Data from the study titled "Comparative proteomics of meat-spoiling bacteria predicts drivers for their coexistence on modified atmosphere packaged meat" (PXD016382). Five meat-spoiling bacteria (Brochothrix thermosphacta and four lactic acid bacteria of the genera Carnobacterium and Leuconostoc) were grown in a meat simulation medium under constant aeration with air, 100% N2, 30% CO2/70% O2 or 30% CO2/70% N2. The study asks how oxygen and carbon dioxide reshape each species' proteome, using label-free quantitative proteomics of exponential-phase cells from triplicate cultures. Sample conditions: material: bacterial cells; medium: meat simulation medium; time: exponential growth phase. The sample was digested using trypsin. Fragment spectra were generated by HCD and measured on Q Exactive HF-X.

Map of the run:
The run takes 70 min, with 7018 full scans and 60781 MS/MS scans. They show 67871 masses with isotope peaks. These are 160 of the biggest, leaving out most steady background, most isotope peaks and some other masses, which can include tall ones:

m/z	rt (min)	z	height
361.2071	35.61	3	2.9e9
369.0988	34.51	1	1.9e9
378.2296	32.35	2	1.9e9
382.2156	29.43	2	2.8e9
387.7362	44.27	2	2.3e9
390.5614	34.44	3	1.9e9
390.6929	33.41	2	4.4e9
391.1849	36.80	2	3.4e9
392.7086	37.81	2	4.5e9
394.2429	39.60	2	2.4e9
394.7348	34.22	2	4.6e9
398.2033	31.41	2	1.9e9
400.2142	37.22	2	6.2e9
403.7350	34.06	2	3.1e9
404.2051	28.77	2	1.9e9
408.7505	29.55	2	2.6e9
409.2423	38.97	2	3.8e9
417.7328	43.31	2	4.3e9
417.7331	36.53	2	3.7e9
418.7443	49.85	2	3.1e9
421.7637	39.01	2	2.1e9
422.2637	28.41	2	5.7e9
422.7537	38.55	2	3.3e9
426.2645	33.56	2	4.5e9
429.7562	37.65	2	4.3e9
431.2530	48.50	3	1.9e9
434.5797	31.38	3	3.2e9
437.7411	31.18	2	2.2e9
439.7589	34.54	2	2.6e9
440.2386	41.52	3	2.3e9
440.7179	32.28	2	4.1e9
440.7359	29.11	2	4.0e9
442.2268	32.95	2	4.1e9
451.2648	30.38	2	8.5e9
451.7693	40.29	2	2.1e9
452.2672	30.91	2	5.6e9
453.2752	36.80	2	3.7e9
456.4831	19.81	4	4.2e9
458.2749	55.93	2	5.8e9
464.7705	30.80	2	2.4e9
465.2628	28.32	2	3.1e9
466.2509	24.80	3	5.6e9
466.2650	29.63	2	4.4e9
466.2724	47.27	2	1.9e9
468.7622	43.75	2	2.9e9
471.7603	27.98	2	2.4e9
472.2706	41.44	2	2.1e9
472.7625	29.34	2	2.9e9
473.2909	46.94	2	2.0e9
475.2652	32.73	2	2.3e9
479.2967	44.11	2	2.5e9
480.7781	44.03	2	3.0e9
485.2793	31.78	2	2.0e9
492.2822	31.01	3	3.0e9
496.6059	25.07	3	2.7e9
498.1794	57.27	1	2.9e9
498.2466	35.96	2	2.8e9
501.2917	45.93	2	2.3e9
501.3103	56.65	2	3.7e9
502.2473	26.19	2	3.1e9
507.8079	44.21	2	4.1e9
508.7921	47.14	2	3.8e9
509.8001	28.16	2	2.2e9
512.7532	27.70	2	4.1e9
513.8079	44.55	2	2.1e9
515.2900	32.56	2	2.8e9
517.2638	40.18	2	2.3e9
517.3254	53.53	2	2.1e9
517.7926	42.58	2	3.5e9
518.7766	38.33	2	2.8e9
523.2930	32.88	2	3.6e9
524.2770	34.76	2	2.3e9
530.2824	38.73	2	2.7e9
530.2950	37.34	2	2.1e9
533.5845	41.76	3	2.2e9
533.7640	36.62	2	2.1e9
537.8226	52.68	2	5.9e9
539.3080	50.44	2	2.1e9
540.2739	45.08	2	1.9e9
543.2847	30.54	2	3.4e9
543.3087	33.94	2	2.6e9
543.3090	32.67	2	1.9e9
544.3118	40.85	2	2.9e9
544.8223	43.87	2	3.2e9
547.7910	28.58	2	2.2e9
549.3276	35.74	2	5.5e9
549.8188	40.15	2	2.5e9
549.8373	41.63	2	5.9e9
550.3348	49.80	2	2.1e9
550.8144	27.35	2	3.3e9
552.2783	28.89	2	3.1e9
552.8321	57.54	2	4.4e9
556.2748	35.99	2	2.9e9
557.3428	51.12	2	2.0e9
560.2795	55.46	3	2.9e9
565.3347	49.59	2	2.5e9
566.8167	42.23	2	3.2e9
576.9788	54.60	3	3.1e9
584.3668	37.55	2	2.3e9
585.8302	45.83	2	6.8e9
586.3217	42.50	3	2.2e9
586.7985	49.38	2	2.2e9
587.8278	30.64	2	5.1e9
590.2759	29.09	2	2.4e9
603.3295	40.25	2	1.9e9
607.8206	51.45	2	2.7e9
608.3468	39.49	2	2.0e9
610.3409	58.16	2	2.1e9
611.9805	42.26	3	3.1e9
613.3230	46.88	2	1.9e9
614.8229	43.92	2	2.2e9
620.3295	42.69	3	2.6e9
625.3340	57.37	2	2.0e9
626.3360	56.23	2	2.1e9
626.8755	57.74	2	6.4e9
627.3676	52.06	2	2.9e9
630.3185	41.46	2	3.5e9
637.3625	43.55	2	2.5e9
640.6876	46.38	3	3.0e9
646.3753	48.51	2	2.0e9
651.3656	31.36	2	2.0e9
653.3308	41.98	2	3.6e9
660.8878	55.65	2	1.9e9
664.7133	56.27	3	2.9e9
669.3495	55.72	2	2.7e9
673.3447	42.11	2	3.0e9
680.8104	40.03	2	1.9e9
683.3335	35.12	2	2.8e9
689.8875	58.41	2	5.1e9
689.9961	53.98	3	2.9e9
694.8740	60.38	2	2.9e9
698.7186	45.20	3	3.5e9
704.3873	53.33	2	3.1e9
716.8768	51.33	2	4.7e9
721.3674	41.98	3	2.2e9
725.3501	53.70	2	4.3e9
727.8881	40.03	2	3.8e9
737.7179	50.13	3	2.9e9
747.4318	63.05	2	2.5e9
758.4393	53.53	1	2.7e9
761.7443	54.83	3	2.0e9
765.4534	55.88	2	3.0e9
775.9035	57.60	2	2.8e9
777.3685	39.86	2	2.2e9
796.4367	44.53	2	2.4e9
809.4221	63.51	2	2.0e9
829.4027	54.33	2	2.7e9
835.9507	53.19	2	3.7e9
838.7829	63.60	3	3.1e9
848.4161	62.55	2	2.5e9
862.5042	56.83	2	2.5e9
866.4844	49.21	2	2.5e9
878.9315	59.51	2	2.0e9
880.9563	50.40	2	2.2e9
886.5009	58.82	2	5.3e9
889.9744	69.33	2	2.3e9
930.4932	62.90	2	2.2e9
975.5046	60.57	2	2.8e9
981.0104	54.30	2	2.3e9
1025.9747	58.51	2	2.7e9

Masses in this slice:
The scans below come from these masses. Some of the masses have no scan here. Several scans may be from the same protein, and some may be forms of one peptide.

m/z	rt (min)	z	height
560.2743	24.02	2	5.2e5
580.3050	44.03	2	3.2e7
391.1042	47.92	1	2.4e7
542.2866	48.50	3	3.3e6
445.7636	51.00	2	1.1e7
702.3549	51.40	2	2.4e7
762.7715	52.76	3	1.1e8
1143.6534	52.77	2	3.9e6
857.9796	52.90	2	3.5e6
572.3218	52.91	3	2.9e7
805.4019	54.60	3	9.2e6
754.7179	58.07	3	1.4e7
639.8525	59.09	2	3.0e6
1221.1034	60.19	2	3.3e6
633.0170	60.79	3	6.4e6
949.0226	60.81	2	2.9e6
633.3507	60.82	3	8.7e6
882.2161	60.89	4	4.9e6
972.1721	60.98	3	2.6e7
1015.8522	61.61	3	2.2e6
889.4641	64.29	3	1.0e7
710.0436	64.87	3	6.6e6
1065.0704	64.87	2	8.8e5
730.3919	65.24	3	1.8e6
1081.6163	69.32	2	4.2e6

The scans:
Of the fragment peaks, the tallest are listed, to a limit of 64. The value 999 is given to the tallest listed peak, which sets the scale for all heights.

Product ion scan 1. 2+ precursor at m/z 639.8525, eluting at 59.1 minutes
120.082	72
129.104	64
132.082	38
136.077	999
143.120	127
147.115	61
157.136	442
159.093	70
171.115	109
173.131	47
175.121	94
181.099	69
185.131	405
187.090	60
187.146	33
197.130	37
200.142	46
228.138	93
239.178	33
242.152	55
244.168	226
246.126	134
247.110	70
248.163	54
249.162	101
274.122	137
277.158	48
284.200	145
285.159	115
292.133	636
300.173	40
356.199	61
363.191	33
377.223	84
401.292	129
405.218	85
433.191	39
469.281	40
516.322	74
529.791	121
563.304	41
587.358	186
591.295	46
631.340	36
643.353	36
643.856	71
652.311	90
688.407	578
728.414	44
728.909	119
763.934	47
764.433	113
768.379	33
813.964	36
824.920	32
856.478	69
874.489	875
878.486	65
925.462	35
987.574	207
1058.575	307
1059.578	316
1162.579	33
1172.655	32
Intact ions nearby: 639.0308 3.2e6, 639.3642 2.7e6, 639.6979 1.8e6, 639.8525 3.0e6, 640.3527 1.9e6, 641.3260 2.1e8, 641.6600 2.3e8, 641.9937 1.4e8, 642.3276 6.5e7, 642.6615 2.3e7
Best match: GAYLWTADLLR
Confidence: confident, 99%
Assignments:
175.121 y1
401.292 y3
516.322 y4
587.358 y5
688.407 y6
874.489 y7
987.574 y8
292.133 b3
405.218 b4
591.295 b5
856.478 y7-H2O
274.122 b3-H2O
377.223 a4
563.304 a5
631.340 precursor-NH3^2
249.162 YL-CO internal
277.158 YL internal
300.173 LW internal
136.077 immonium Y
159.093 immonium W

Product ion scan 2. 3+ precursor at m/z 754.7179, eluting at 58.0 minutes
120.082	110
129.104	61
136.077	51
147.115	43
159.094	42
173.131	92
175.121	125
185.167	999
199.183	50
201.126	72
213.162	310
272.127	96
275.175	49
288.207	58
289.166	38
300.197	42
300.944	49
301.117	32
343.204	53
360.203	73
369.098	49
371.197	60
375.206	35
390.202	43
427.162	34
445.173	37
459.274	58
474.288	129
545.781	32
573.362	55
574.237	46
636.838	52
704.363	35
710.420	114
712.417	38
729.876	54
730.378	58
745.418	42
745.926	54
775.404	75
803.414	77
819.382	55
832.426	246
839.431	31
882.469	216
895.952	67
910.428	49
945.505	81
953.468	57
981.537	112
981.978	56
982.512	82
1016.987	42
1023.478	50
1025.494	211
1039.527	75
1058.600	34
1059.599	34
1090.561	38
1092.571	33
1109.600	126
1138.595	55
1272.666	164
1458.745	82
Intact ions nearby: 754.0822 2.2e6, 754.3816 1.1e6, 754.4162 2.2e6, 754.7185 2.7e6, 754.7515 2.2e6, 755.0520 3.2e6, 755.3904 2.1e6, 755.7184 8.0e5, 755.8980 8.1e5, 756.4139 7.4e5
Best match: VISGN[Deamidated]GQFWYQVGDHVWIR
Confidence: confident, 99%
Assignments:
175.121 y1
288.207 y2
474.288 y3
573.362 y4
710.420 y5
882.469 y7
981.537 y8
1109.600 y9
1272.666 y10
636.838 y10^2
1458.745 y11
729.876 y11^2
803.414 y12^2
895.952 y14^2
953.468 y15^2
981.978 y16^2
1025.494 y17^2
213.162 b2
300.197 b3
1092.571 y9-NH3
1016.987 y17-NH3^2
185.167 a2
173.131 IS-CO internal
201.126 IS internal
272.127 VGD internal
301.117 N[Deamidated]GQ internal
120.082 immonium F
136.077 immonium Y
159.094 immonium W
730.378 y11^2 isotope

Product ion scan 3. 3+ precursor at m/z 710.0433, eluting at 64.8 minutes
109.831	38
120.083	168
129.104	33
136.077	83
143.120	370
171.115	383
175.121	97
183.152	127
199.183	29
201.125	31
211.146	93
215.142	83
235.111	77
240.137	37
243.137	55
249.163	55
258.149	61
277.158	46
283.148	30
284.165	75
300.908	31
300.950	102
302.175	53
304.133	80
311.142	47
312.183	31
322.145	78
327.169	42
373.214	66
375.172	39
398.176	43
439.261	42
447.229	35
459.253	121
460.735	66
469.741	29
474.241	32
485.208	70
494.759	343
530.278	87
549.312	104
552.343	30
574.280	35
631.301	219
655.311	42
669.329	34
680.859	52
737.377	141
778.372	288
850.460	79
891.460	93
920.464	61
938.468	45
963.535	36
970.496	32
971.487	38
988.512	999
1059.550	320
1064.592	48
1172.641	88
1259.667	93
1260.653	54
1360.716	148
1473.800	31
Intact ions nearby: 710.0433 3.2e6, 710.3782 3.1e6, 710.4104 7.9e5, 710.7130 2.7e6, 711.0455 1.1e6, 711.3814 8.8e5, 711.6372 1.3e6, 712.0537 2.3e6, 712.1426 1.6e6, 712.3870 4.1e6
Best match: VASSFYITSLAPLFGDFHR
Confidence: confident, 99%
Assignments:
175.121 y1
312.183 y2
459.253 y3
574.280 y4
631.301 y5
778.372 y6
891.460 y7
988.512 y8
494.759 y8^2
1059.550 y9
530.278 y9^2
1172.641 y10
1259.667 y11
1360.716 y12
680.859 y12^2
1473.800 y13
171.115 b2
258.149 b3
655.311 b6
970.496 y8-H2O
971.487 y8-NH3
240.137 b3-H2O
327.169 b4-H2O
474.241 b5-H2O
938.468 b9-H2O
143.120 a2
183.152 PL-CO internal
201.125 SL internal
211.146 PL internal
215.142 IT internal
235.111 SF internal
249.163 YI-CO internal
277.158 YI internal
283.148 FY-CO internal
284.165 ITS-H2O internal
302.175 ITS internal
304.133 SSF-H2O internal
311.142 FY internal
322.145 SSF internal
373.214 TSLA internal
398.176 SFY internal
485.208 SSFY internal
120.083 immonium F
136.077 immonium Y

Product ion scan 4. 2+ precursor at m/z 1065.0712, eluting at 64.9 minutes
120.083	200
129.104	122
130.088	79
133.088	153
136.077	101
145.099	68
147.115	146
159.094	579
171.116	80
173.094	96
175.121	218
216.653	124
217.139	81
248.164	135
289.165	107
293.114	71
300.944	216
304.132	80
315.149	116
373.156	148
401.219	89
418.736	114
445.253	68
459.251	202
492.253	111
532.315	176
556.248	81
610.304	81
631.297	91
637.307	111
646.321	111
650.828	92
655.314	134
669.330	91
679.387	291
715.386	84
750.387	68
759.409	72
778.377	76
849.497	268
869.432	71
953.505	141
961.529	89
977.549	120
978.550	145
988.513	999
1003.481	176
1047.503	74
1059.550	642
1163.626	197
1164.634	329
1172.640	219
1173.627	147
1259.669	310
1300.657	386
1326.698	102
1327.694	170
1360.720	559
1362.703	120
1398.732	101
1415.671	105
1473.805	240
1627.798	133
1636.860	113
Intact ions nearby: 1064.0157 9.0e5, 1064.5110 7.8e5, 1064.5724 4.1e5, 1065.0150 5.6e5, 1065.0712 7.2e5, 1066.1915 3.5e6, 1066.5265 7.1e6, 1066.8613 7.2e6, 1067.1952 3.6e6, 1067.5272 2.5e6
Best match: VASSFYITSLAPLFGDFHR with an M+1 precursor
Confidence: fairly confident, 90%
Assignments:
175.121 y1
459.251 y3
631.297 y5
778.377 y6
988.513 y8
1059.550 y9
1172.640 y10
1259.669 y11
1360.720 y12
1473.805 y13
1636.860 y14
171.116 b2
492.253 b5
655.314 b6
869.432 b8
637.307 b6-H2O
750.387 b7-H2O
120.083 immonium F
136.077 immonium Y

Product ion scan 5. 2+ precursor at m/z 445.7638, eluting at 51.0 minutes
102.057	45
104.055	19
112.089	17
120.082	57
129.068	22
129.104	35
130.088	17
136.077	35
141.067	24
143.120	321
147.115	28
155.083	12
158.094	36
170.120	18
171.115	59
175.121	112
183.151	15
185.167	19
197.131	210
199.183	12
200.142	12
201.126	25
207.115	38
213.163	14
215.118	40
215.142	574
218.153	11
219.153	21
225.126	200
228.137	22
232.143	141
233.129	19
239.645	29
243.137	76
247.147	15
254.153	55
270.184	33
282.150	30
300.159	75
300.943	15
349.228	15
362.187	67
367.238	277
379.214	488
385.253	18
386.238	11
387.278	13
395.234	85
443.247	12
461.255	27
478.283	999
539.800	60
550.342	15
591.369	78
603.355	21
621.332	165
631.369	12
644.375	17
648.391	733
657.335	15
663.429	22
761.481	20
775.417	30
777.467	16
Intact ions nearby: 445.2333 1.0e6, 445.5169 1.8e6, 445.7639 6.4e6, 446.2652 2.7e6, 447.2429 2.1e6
Best match: ELGIVFGR
Confidence: confident, 99%
Assignments:
175.121 y1
232.143 y2
379.214 y3
478.283 y4
239.645 y4^2
591.369 y5
648.391 y6
761.481 y7
243.137 b2
300.159 b3
158.094 y1-NH3
215.118 y2-NH3
362.187 y3-NH3
461.255 y4-NH3
631.369 y6-NH3
225.126 b2-H2O
282.150 b3-H2O
395.234 b4-H2O
102.057 a1
215.142 a2
143.120 LG-CO internal
171.115 LG internal
185.167 IV-CO internal
213.163 IV internal
219.153 VF-CO internal
247.147 VF internal
270.184 GIV internal
112.089 immonium R-NH3
120.082 immonium F

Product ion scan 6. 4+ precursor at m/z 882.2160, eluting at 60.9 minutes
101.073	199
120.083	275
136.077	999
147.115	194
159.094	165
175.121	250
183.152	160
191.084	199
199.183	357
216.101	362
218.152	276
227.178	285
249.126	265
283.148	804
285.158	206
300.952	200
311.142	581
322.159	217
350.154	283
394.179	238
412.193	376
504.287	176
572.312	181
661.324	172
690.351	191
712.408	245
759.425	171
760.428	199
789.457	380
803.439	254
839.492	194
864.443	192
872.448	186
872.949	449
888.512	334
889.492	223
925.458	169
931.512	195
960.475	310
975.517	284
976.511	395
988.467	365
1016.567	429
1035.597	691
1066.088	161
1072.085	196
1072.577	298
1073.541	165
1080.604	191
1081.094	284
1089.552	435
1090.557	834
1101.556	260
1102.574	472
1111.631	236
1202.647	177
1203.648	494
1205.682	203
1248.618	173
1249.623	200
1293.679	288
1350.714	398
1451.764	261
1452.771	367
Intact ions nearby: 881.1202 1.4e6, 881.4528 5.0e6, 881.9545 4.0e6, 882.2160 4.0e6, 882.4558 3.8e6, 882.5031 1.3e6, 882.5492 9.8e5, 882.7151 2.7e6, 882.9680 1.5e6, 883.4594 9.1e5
Best match: TNQSPIWIYYENIATHEQLLPPERLDGLSK
Confidence: tentative, 60%
Assignments:
147.115 y1
1111.631 y10
1066.088 y19^2
1293.679 y22^2
216.101 b2
1248.618 b10-H2O
101.073 immonium Q
136.077 immonium Y
159.094 immonium W
1249.623 b10-H2O isotope
Likely interfering peptide: YFTFLNSEEIDALAK (2+), giving y2 218.152, b2 311.142, b3 412.193, y9 975.517, y10 1089.552, y11 1202.647

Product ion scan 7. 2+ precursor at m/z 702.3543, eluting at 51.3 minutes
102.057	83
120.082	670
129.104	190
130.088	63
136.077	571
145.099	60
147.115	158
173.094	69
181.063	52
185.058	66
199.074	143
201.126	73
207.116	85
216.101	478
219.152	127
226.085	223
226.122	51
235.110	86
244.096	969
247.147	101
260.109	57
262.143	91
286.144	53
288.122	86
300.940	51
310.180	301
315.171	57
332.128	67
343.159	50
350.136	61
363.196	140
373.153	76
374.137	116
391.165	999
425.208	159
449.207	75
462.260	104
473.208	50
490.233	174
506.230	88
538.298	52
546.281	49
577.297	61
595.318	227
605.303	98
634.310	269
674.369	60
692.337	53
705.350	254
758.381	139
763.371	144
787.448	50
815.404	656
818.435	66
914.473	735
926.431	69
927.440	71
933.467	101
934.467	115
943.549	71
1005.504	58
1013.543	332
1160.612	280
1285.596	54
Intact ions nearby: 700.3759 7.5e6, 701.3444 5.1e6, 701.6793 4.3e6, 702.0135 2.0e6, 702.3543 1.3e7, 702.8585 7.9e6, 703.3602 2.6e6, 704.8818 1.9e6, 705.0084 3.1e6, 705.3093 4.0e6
Best match: NEFVVGYGLDYK
Confidence: confident, 99%
Assignments:
147.115 y1
310.180 y2
425.208 y3
538.298 y4
595.318 y5
758.381 y6
815.404 y7
914.473 y8
1013.543 y9
1160.612 y10
244.096 b2
391.165 b3
490.233 b4
129.104 y1-H2O
130.088 y1-NH3
226.085 b2-H2O
373.153 b3-H2O
374.137 b3-NH3
473.208 b4-NH3
216.101 a2
219.152 FV-CO internal
247.147 FV internal
286.144 GLD internal
449.207 YGLD internal
102.057 immonium E
120.082 immonium F
136.077 immonium Y

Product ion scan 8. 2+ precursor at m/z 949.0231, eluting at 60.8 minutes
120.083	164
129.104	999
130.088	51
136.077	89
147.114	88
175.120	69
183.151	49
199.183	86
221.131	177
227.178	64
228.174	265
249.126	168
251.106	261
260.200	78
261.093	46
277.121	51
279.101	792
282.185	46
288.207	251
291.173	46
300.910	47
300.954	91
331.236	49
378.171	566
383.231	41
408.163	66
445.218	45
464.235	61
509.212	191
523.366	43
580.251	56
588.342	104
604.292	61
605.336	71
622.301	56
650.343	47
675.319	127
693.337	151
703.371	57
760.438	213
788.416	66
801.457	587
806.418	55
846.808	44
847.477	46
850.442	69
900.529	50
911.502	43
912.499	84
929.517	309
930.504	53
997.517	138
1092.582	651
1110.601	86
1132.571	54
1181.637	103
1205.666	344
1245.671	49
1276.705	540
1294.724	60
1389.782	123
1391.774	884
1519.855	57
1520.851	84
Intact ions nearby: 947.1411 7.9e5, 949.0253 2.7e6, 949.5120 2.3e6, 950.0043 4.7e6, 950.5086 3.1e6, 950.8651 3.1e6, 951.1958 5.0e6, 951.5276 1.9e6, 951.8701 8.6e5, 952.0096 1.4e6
Best match: DYVKPIAIFFDQEALK
Confidence: confident, 99%
Assignments:
147.114 y1
260.200 y2
331.236 y3
588.342 y5
703.371 y6
850.442 y7
997.517 y8
1110.601 y9
1181.637 y10
1294.724 y11
1391.774 y12
1519.855 y13
760.438 y13^2
279.101 b2
378.171 b3
900.529 b8
129.104 y1-H2O
130.088 y1-NH3
1092.582 y9-H2O
1276.705 y11-H2O
801.457 y14-NH3^2
261.093 b2-H2O
251.106 a2
228.174 VK internal
282.185 PIA internal
120.083 immonium F
136.077 immonium Y
1520.851 y13 isotope
Likely interfering peptide: TFEMIALYQPVTTDLR (2+), giving y1 175.120, b2 249.126, y2 288.207, b4 509.212, y5 605.336, b5 622.301, b6 693.337, b7 806.418, y8 929.517, y10 1205.666, y12 1389.782

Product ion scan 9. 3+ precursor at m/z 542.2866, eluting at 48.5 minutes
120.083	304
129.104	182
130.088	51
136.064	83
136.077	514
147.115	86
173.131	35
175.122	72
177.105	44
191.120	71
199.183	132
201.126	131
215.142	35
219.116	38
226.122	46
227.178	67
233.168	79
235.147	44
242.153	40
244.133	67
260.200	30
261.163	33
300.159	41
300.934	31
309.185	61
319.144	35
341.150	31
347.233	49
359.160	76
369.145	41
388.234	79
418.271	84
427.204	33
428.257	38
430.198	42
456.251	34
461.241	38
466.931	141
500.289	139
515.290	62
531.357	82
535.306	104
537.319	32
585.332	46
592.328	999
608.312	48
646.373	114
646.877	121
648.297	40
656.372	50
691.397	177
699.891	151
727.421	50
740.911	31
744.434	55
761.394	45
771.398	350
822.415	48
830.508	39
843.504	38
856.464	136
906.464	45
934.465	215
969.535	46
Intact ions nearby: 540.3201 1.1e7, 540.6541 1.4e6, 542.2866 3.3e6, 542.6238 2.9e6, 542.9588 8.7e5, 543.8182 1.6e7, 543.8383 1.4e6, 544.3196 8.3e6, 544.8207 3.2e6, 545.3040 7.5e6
Best match: KVDIEADYVGFNVR
Confidence: fairly confident, 90%
Assignments:
175.122 y1
388.234 y3
535.306 y4
592.328 y5
691.397 y6
585.332 b5
656.372 b6
771.398 b7
934.465 b8
906.464 a8
319.144 GFN internal
120.083 immonium F
136.077 immonium Y

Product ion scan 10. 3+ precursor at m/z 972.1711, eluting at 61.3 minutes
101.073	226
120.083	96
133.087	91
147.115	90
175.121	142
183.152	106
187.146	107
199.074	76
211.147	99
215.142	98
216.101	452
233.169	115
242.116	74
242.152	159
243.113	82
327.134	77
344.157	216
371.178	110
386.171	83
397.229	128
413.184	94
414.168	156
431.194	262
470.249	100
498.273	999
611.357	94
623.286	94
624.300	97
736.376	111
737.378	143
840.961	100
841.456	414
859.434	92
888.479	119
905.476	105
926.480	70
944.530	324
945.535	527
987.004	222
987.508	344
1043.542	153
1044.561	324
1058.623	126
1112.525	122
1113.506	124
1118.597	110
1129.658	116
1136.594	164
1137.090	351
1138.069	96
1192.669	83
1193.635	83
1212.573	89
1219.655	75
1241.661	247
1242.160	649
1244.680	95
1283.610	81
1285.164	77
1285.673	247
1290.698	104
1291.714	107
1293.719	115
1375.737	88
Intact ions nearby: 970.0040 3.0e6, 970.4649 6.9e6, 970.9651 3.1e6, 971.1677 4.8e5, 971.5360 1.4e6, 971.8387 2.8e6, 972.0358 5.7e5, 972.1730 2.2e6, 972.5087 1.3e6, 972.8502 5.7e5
Best match: TNQSPIWIYYENIATHEQLLPPER with an M+2 precursor
Confidence: confident, 99%
Assignments:
175.121 y1
498.273 y4
611.357 y5
1118.597 y9
1219.655 y10
1290.698 y11
905.476 y15^2
987.004 y16^2
1043.542 y17^2
1136.594 y18^2
1241.661 y20^2
1285.164 y21^2
216.101 b2
344.157 b3
431.194 b4
199.074 b2-NH3
327.134 b3-NH3
413.184 b4-H2O
414.168 b4-NH3
624.300 b6-NH3
397.229 PIW internal
101.073 immonium Q
987.508 y16^2 isotope
1137.090 y18^2 isotope
1242.160 y20^2 isotope
1285.673 y21^2 isotope

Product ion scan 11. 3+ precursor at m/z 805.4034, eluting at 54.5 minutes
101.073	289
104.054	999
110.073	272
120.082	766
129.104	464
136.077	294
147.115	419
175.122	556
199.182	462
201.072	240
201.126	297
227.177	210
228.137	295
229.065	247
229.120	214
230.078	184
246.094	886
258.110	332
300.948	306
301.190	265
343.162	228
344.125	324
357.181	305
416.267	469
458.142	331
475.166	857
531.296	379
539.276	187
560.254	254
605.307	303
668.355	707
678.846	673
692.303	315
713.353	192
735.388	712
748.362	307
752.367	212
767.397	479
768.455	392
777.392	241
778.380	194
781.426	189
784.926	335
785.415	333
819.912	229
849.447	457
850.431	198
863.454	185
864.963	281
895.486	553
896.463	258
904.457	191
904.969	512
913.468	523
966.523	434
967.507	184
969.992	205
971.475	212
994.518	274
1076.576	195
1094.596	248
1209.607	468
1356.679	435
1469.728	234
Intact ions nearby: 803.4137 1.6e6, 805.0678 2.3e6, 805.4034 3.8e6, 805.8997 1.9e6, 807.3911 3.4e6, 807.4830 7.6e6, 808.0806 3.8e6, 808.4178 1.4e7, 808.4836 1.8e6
Best match: MNNDIQEVLFDQANIHDAAVR with an M+1 precursor
Confidence: confident, 99%
Assignments:
175.122 y1
416.267 y4
531.296 y5
668.355 y6
895.486 y8
966.523 y9
1094.596 y10
1209.607 y11
605.307 y11^2
1356.679 y12
678.846 y12^2
735.388 y13^2
784.926 y14^2
849.447 y15^2
913.468 y16^2
246.094 b2
475.166 b4
1076.576 y10-H2O
539.276 y10-NH3^2
904.457 y16-H2O^2
904.969 y16-NH3^2
229.065 b2-NH3
458.142 b4-NH3
201.126 DI-CO internal
228.137 NI internal
229.120 DI internal
230.078 ND internal
258.110 QE internal
344.125 NND internal
357.181 DIQ internal
101.073 immonium Q
104.054 immonium M
110.073 immonium H
120.082 immonium F

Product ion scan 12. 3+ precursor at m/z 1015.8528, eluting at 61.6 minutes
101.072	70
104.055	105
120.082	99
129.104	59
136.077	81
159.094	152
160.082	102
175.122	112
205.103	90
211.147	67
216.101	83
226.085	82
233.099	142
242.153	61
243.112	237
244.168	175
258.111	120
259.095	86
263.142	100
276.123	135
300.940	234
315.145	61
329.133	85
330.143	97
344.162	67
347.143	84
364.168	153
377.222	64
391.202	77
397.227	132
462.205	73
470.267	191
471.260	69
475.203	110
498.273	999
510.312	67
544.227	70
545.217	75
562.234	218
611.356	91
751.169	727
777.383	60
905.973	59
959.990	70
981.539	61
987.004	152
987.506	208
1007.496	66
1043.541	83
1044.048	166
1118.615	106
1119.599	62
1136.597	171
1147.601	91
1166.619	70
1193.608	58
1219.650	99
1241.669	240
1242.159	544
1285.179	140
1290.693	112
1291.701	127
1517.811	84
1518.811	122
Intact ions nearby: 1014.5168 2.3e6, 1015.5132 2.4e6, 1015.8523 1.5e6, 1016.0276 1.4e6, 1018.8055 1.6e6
Best match: MTNQSPIWIYYENIATHEQLLPPER with an M+2 precursor
Confidence: confident, 98%
Assignments:
175.122 y1
498.273 y4
611.356 y5
981.539 y8
1118.615 y9
1219.650 y10
1290.693 y11
1517.811 y13
987.004 y16^2
1043.541 y17^2
1136.597 y18^2
1241.669 y20^2
1285.179 y21^2
233.099 b2
347.143 b3
475.203 b4
562.234 b5
329.133 b3-H2O
544.227 b5-H2O
545.217 b5-NH3
205.103 a2
330.143 NQS internal
344.162 TNQ internal
397.227 PIW internal
510.312 PIWI internal
101.072 immonium Q
104.055 immonium M
136.077 immonium Y
159.094 immonium W
987.506 y16^2 isotope
1044.048 y17^2 isotope
1291.701 y11 isotope
1518.811 y13 isotope

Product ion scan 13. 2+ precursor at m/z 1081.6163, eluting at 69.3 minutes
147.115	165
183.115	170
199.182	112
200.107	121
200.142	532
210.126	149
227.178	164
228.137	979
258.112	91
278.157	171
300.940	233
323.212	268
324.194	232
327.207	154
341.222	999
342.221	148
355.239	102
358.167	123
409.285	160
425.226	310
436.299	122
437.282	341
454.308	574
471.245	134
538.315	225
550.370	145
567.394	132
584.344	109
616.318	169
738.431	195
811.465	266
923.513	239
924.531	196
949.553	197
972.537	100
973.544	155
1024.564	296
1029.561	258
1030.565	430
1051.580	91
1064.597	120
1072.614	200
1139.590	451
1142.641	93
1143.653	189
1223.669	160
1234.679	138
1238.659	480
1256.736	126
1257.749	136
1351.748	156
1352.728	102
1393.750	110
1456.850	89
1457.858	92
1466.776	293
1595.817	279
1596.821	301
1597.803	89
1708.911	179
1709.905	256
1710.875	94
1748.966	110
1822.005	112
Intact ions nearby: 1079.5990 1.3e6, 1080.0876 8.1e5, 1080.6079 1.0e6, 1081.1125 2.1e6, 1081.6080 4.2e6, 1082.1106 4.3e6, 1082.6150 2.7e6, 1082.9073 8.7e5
Best match: QVIILEDIVDTGQSLLFMK
Confidence: fairly confident, 90%
Assignments:
147.115 y1
278.157 y2
425.226 y3
538.315 y4
738.431 y6
923.513 y8
1024.564 y9
1139.590 y10
1238.659 y11
1351.748 y12
1466.776 y13
1595.817 y14
1708.911 y15
228.137 b2
341.222 b3
454.308 b4
567.394 b5
811.465 b7
210.126 b2-H2O
323.212 b3-H2O
324.194 b3-NH3
436.299 b4-H2O
437.282 b4-NH3
550.370 b5-NH3
200.142 a2
199.182 II-CO internal
227.178 II internal
358.167 LED internal
1596.821 y14 isotope
1709.905 y15 isotope

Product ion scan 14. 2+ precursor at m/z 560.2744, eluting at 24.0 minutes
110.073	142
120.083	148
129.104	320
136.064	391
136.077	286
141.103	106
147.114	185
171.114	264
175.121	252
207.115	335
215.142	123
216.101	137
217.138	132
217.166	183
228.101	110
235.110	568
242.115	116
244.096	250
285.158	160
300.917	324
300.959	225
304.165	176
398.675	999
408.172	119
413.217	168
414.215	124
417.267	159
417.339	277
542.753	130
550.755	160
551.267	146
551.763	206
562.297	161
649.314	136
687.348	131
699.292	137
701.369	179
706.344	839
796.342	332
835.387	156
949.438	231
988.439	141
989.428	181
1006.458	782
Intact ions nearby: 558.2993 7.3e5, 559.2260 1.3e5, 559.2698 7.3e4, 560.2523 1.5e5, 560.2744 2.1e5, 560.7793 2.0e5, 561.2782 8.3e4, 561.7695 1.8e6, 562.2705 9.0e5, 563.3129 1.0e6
Best match: unidentified

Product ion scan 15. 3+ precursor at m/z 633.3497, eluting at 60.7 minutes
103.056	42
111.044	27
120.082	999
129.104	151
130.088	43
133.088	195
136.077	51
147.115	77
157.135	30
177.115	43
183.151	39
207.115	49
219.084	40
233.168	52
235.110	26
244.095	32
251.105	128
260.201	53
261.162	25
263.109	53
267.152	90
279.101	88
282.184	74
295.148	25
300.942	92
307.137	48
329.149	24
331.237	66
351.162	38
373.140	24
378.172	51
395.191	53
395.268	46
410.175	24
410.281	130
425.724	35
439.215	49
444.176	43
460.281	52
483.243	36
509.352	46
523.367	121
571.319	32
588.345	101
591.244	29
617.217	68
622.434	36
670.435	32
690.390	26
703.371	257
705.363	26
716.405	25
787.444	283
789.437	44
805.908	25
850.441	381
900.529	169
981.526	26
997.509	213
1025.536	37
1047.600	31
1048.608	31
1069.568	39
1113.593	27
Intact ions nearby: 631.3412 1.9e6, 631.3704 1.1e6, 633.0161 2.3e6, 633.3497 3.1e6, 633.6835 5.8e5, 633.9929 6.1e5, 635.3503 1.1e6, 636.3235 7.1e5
Best match: DYVKPIAIFFDQEALK with an M+1 precursor
Confidence: confident, 99%
Assignments:
147.115 y1
260.201 y2
331.237 y3
460.281 y4
588.345 y5
703.371 y6
850.441 y7
425.724 y7^2
997.509 y8
279.101 b2
378.172 b3
716.405 b6
787.444 b7
900.529 b8
1047.600 b9
129.104 y1-H2O
130.088 y1-NH3
571.319 y5-NH3
251.105 a2
233.168 IF-CO internal
244.095 DQ internal
261.162 IF internal
267.152 FF-CO internal
282.184 PIA internal
295.148 FF internal
329.149 QEA internal
373.140 DQE internal
395.268 PIAI internal
410.175 FFD internal
410.281 KPIA internal
444.176 DQEA internal
120.082 immonium F
136.077 immonium Y
1048.608 b9 isotope

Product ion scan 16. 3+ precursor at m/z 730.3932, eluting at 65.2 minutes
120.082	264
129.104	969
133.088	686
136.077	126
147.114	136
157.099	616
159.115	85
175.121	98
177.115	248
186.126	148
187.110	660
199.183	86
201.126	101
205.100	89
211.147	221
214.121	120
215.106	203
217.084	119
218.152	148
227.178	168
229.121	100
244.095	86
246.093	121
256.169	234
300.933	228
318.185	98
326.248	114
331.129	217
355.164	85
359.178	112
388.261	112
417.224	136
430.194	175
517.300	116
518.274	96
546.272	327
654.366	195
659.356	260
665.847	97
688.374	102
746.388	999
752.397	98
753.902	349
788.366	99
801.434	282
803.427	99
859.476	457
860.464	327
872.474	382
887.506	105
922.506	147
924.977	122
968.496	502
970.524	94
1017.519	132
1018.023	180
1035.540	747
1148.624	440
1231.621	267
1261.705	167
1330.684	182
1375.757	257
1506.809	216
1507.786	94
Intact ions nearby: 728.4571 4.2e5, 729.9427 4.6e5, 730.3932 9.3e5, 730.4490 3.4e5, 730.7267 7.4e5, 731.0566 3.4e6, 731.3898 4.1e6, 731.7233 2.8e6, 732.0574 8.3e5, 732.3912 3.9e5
Best match: DVFTLIHGSFNVLSLENQR
Confidence: fairly confident, 90%
Assignments:
175.121 y1
417.224 y3
546.272 y4
659.356 y5
746.388 y6
859.476 y7
215.106 b2
970.524 b9
1231.621 b11
1330.684 b12
665.847 b12^2
187.110 a2
120.082 immonium F

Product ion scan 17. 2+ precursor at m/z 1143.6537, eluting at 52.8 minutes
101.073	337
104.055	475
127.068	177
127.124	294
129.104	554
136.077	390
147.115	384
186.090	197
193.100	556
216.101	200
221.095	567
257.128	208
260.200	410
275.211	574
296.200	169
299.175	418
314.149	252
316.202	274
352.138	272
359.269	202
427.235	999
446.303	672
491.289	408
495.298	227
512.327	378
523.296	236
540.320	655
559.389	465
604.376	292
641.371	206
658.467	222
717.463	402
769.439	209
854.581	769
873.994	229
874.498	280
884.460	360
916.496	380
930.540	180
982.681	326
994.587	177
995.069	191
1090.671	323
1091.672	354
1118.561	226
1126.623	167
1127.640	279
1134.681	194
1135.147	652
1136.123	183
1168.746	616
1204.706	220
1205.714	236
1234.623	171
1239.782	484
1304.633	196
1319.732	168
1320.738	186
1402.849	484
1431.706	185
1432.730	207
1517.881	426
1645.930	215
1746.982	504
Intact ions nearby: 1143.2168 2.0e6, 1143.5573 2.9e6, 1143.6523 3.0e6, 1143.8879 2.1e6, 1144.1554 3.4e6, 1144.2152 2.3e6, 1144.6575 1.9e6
Best match: LGQQITQDYAGEKPVVLSVLK
Confidence: confident, 99%
Assignments:
147.115 y1
260.200 y2
359.269 y3
446.303 y4
559.389 y5
854.581 y8
982.681 y9
1168.746 y11
1239.782 y12
1402.849 y13
1517.881 y14
1645.930 y15
1746.982 y16
873.994 y16^2
930.540 y17^2
299.175 b3
427.235 b4
540.320 b5
641.371 b6
884.460 b8
1118.561 b10
1304.633 b12
1432.730 b13
129.104 y1-H2O
523.296 b5-NH3
512.327 a5
1135.147 precursor-NH3^2
186.090 GQ internal
257.128 QQ internal
296.200 PVV internal
314.149 GQQ internal
101.073 immonium Q
136.077 immonium Y
874.498 y16^2 isotope
Likely interfering peptide: GYMSQYMVTDNDKM[Oxidation]EANLDNPYILITDKK (3+), giving b2 221.095, y2 275.211, b3 352.138, y4 491.289, y5 604.376, y6 717.463, y9 1090.671, y10 1204.706, y11 1319.732

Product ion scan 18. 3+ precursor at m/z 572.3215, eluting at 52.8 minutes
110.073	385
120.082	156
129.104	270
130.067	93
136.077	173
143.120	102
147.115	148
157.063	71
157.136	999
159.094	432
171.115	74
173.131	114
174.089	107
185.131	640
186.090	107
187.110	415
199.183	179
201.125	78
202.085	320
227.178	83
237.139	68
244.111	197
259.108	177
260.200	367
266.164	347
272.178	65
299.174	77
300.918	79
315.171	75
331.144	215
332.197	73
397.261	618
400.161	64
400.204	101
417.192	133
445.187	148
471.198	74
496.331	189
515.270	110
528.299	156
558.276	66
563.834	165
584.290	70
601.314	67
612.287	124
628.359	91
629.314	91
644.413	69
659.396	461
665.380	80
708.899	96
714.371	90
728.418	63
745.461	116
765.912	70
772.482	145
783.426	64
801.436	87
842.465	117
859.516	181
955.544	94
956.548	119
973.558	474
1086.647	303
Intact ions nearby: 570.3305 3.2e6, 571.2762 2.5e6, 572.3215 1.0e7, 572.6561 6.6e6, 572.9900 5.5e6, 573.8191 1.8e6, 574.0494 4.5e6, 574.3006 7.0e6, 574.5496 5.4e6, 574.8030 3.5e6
Best match: LANSGWINSIYVHKI
Confidence: confident, 99%
Assignments:
260.200 y2
397.261 y3
496.331 y4
659.396 y5
772.482 y6
859.516 y7
973.558 y8
1086.647 y9
665.380 y11^2
708.899 y12^2
765.912 y13^2
801.436 y14^2
185.131 b2
299.174 b3
629.314 b6
955.544 y8-H2O
628.359 y10-NH3^2
612.287 b6-NH3
783.426 b14-H2O^2
157.136 a2
601.314 a6
173.131 SI-CO internal
174.089 NS-CO internal
186.090 AN internal
201.125 SI internal
202.085 NS internal
237.139 VH internal
244.111 GW internal
259.108 NSG internal
266.164 HK internal
315.171 INS internal
331.144 SGW internal
400.204 YVH internal
445.187 NSGW internal
528.299 YVHK internal
110.073 immonium H
136.077 immonium Y
159.094 immonium W

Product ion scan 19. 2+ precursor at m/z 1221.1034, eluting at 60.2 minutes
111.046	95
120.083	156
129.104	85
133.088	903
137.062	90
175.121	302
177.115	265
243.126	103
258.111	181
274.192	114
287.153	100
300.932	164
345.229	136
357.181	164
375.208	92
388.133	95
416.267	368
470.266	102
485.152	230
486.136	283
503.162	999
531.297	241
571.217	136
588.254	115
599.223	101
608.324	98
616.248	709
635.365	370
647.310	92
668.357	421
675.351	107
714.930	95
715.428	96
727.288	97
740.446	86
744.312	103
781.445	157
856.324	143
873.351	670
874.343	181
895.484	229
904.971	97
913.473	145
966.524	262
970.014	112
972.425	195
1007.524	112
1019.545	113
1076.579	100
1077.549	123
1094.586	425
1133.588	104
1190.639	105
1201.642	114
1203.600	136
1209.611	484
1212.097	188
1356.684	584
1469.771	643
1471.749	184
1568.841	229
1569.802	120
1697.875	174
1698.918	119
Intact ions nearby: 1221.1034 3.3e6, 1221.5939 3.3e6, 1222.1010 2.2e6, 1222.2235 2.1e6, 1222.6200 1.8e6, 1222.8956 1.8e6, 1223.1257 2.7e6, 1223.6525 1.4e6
Best match: [Formyl]-MNNDIQEVLFDQANIHDAAVR
Confidence: leaning, 70%
Assignments:
175.121 y1
274.192 y2
345.229 y3
416.267 y4
531.297 y5
668.357 y6
781.445 y7
895.484 y8
966.524 y9
1094.586 y10
1209.611 y11
1356.684 y12
1469.771 y13
1568.841 y14
1697.875 y15
913.473 y16^2
970.014 y17^2
388.133 b3
503.162 b4
616.248 b5
744.312 b6
873.351 b7
972.425 b8
1076.579 y10-H2O
1077.549 y10-NH3
904.971 y16-NH3^2
485.152 b4-H2O
486.136 b4-NH3
599.223 b5-NH3
727.288 b6-NH3
856.324 b7-NH3
588.254 a5
1212.097 precursor-H2O^2
258.111 QE internal
357.181 DIQ internal
470.266 IQEV internal
120.083 immonium F

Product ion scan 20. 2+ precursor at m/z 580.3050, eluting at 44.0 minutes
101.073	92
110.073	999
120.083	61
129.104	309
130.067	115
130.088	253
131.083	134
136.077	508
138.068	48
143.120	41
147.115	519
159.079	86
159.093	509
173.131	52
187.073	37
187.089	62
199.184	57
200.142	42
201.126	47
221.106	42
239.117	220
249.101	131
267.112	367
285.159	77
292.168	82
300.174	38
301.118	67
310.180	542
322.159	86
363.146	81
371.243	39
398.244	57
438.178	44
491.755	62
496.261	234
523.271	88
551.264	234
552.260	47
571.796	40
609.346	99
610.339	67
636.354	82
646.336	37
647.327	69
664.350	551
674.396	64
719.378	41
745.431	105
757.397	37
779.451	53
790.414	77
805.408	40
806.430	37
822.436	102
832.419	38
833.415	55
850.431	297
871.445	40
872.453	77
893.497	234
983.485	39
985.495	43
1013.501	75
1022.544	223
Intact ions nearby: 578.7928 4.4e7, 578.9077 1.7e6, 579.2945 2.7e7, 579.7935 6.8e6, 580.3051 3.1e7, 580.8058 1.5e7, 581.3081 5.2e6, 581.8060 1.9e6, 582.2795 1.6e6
Best match: HENGLLWYK
Confidence: confident, 99%
Assignments:
147.115 y1
310.180 y2
496.261 y3
609.346 y4
779.451 y6
893.497 y7
1022.544 y8
267.112 b2
438.178 b4
551.264 b5
664.350 b6
850.431 b7
1013.501 b8
129.104 y1-H2O
130.088 y1-NH3
292.168 y2-H2O
249.101 b2-H2O
363.146 b3-H2O
646.336 b6-H2O
647.327 b6-NH3
832.419 b7-H2O
239.117 a2
523.271 a5
636.354 a6
822.436 a7
985.495 a8
571.796 precursor-NH3^2
285.159 NGL internal
300.174 LW internal
301.118 ENG internal
398.244 NGLL internal
110.073 immonium H
136.077 immonium Y
159.093 immonium W

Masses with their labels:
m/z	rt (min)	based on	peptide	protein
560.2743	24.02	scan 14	not assigned	-
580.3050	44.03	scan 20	HENGLLWYK	MucBP domain-containing protein (A0AB35G0F6)
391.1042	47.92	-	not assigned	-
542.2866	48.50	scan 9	KVDIEADYVGFNVR	hpt
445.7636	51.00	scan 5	ELGIVFGR	TetR/AcrR family transcriptional regulator (A0AB35G1B9)
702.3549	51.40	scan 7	NEFVVGYGLDYK	hpt
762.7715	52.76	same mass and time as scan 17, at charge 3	LGQQITQDYAGEKPVVLSVLK	hpt
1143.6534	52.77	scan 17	LGQQITQDYAGEKPVVLSVLK	hpt
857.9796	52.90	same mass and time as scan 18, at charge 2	LANSGWINSIYVHKI	MucBP domain-containing protein (A0AB35G0F6)
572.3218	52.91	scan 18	LANSGWINSIYVHKI	MucBP domain-containing protein (A0AB35G0F6)
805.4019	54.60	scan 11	MNNDIQEVLFDQANIHDAAVR with an M+1 precursor	hpt
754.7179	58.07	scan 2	VISGN[Deamidated]GQFWYQVGDHVWIR	MucBP domain-containing protein (A0AB35G0F6)
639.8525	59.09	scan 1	GAYLWTADLLR	hpt
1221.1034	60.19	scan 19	[Formyl]-MNNDIQEVLFDQANIHDAAVR (uncertain)	hpt, if the peptide is right
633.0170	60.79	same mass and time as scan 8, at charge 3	DYVKPIAIFFDQEALK	TetR/AcrR family transcriptional regulator (A0AB35G1B9)
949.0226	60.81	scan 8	DYVKPIAIFFDQEALK	TetR/AcrR family transcriptional regulator (A0AB35G1B9)
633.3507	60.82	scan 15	DYVKPIAIFFDQEALK with an M+1 precursor	TetR/AcrR family transcriptional regulator (A0AB35G1B9)
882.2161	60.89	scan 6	TNQSPIWIYYENIATHEQLLPPERLDGLSK (uncertain)	MucBP domain-containing protein (A0AB35G0F6), if the peptide is right
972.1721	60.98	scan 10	TNQSPIWIYYENIATHEQLLPPER with an M+2 precursor	MucBP domain-containing protein (A0AB35G0F6)
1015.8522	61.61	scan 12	MTNQSPIWIYYENIATHEQLLPPER with an M+2 precursor	MucBP domain-containing protein (A0AB35G0F6)
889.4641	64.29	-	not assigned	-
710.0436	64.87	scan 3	VASSFYITSLAPLFGDFHR	TetR/AcrR family transcriptional regulator (A0AB35G1B9)
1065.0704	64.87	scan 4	VASSFYITSLAPLFGDFHR with an M+1 precursor	TetR/AcrR family transcriptional regulator (A0AB35G1B9)
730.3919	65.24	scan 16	DVFTLIHGSFNVLSLENQR	TetR/AcrR family transcriptional regulator (A0AB35G1B9)
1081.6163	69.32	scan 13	QVIILEDIVDTGQSLLFMK	hpt

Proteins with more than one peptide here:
- Scans 1, 7, 9, 11, 13 and 17: 6 peptides of Hypoxanthine phosphoribosyltransferase (hpt, A0AB35G1K3). These scans cover residues 1-53, 93-111 and 135-160 of its 179 residues. Scan 19 may belong here too.
- Scans 2, 10, 12, 18 and 20: 5 peptides of MucBP domain-containing protein (KII88_06875, A0AB35G0F6). These scans cover residues 1-25, 117-135 and 206-229 of its 229 residues. Scan 6 may belong here too.
- Scans 3, 4, 5, 8, 15 and 16: 4 peptides of TetR/AcrR family transcriptional regulator (KII88_08690, A0AB35G1B9). These scans cover residues 102-144 and 153-171 of its 196 residues.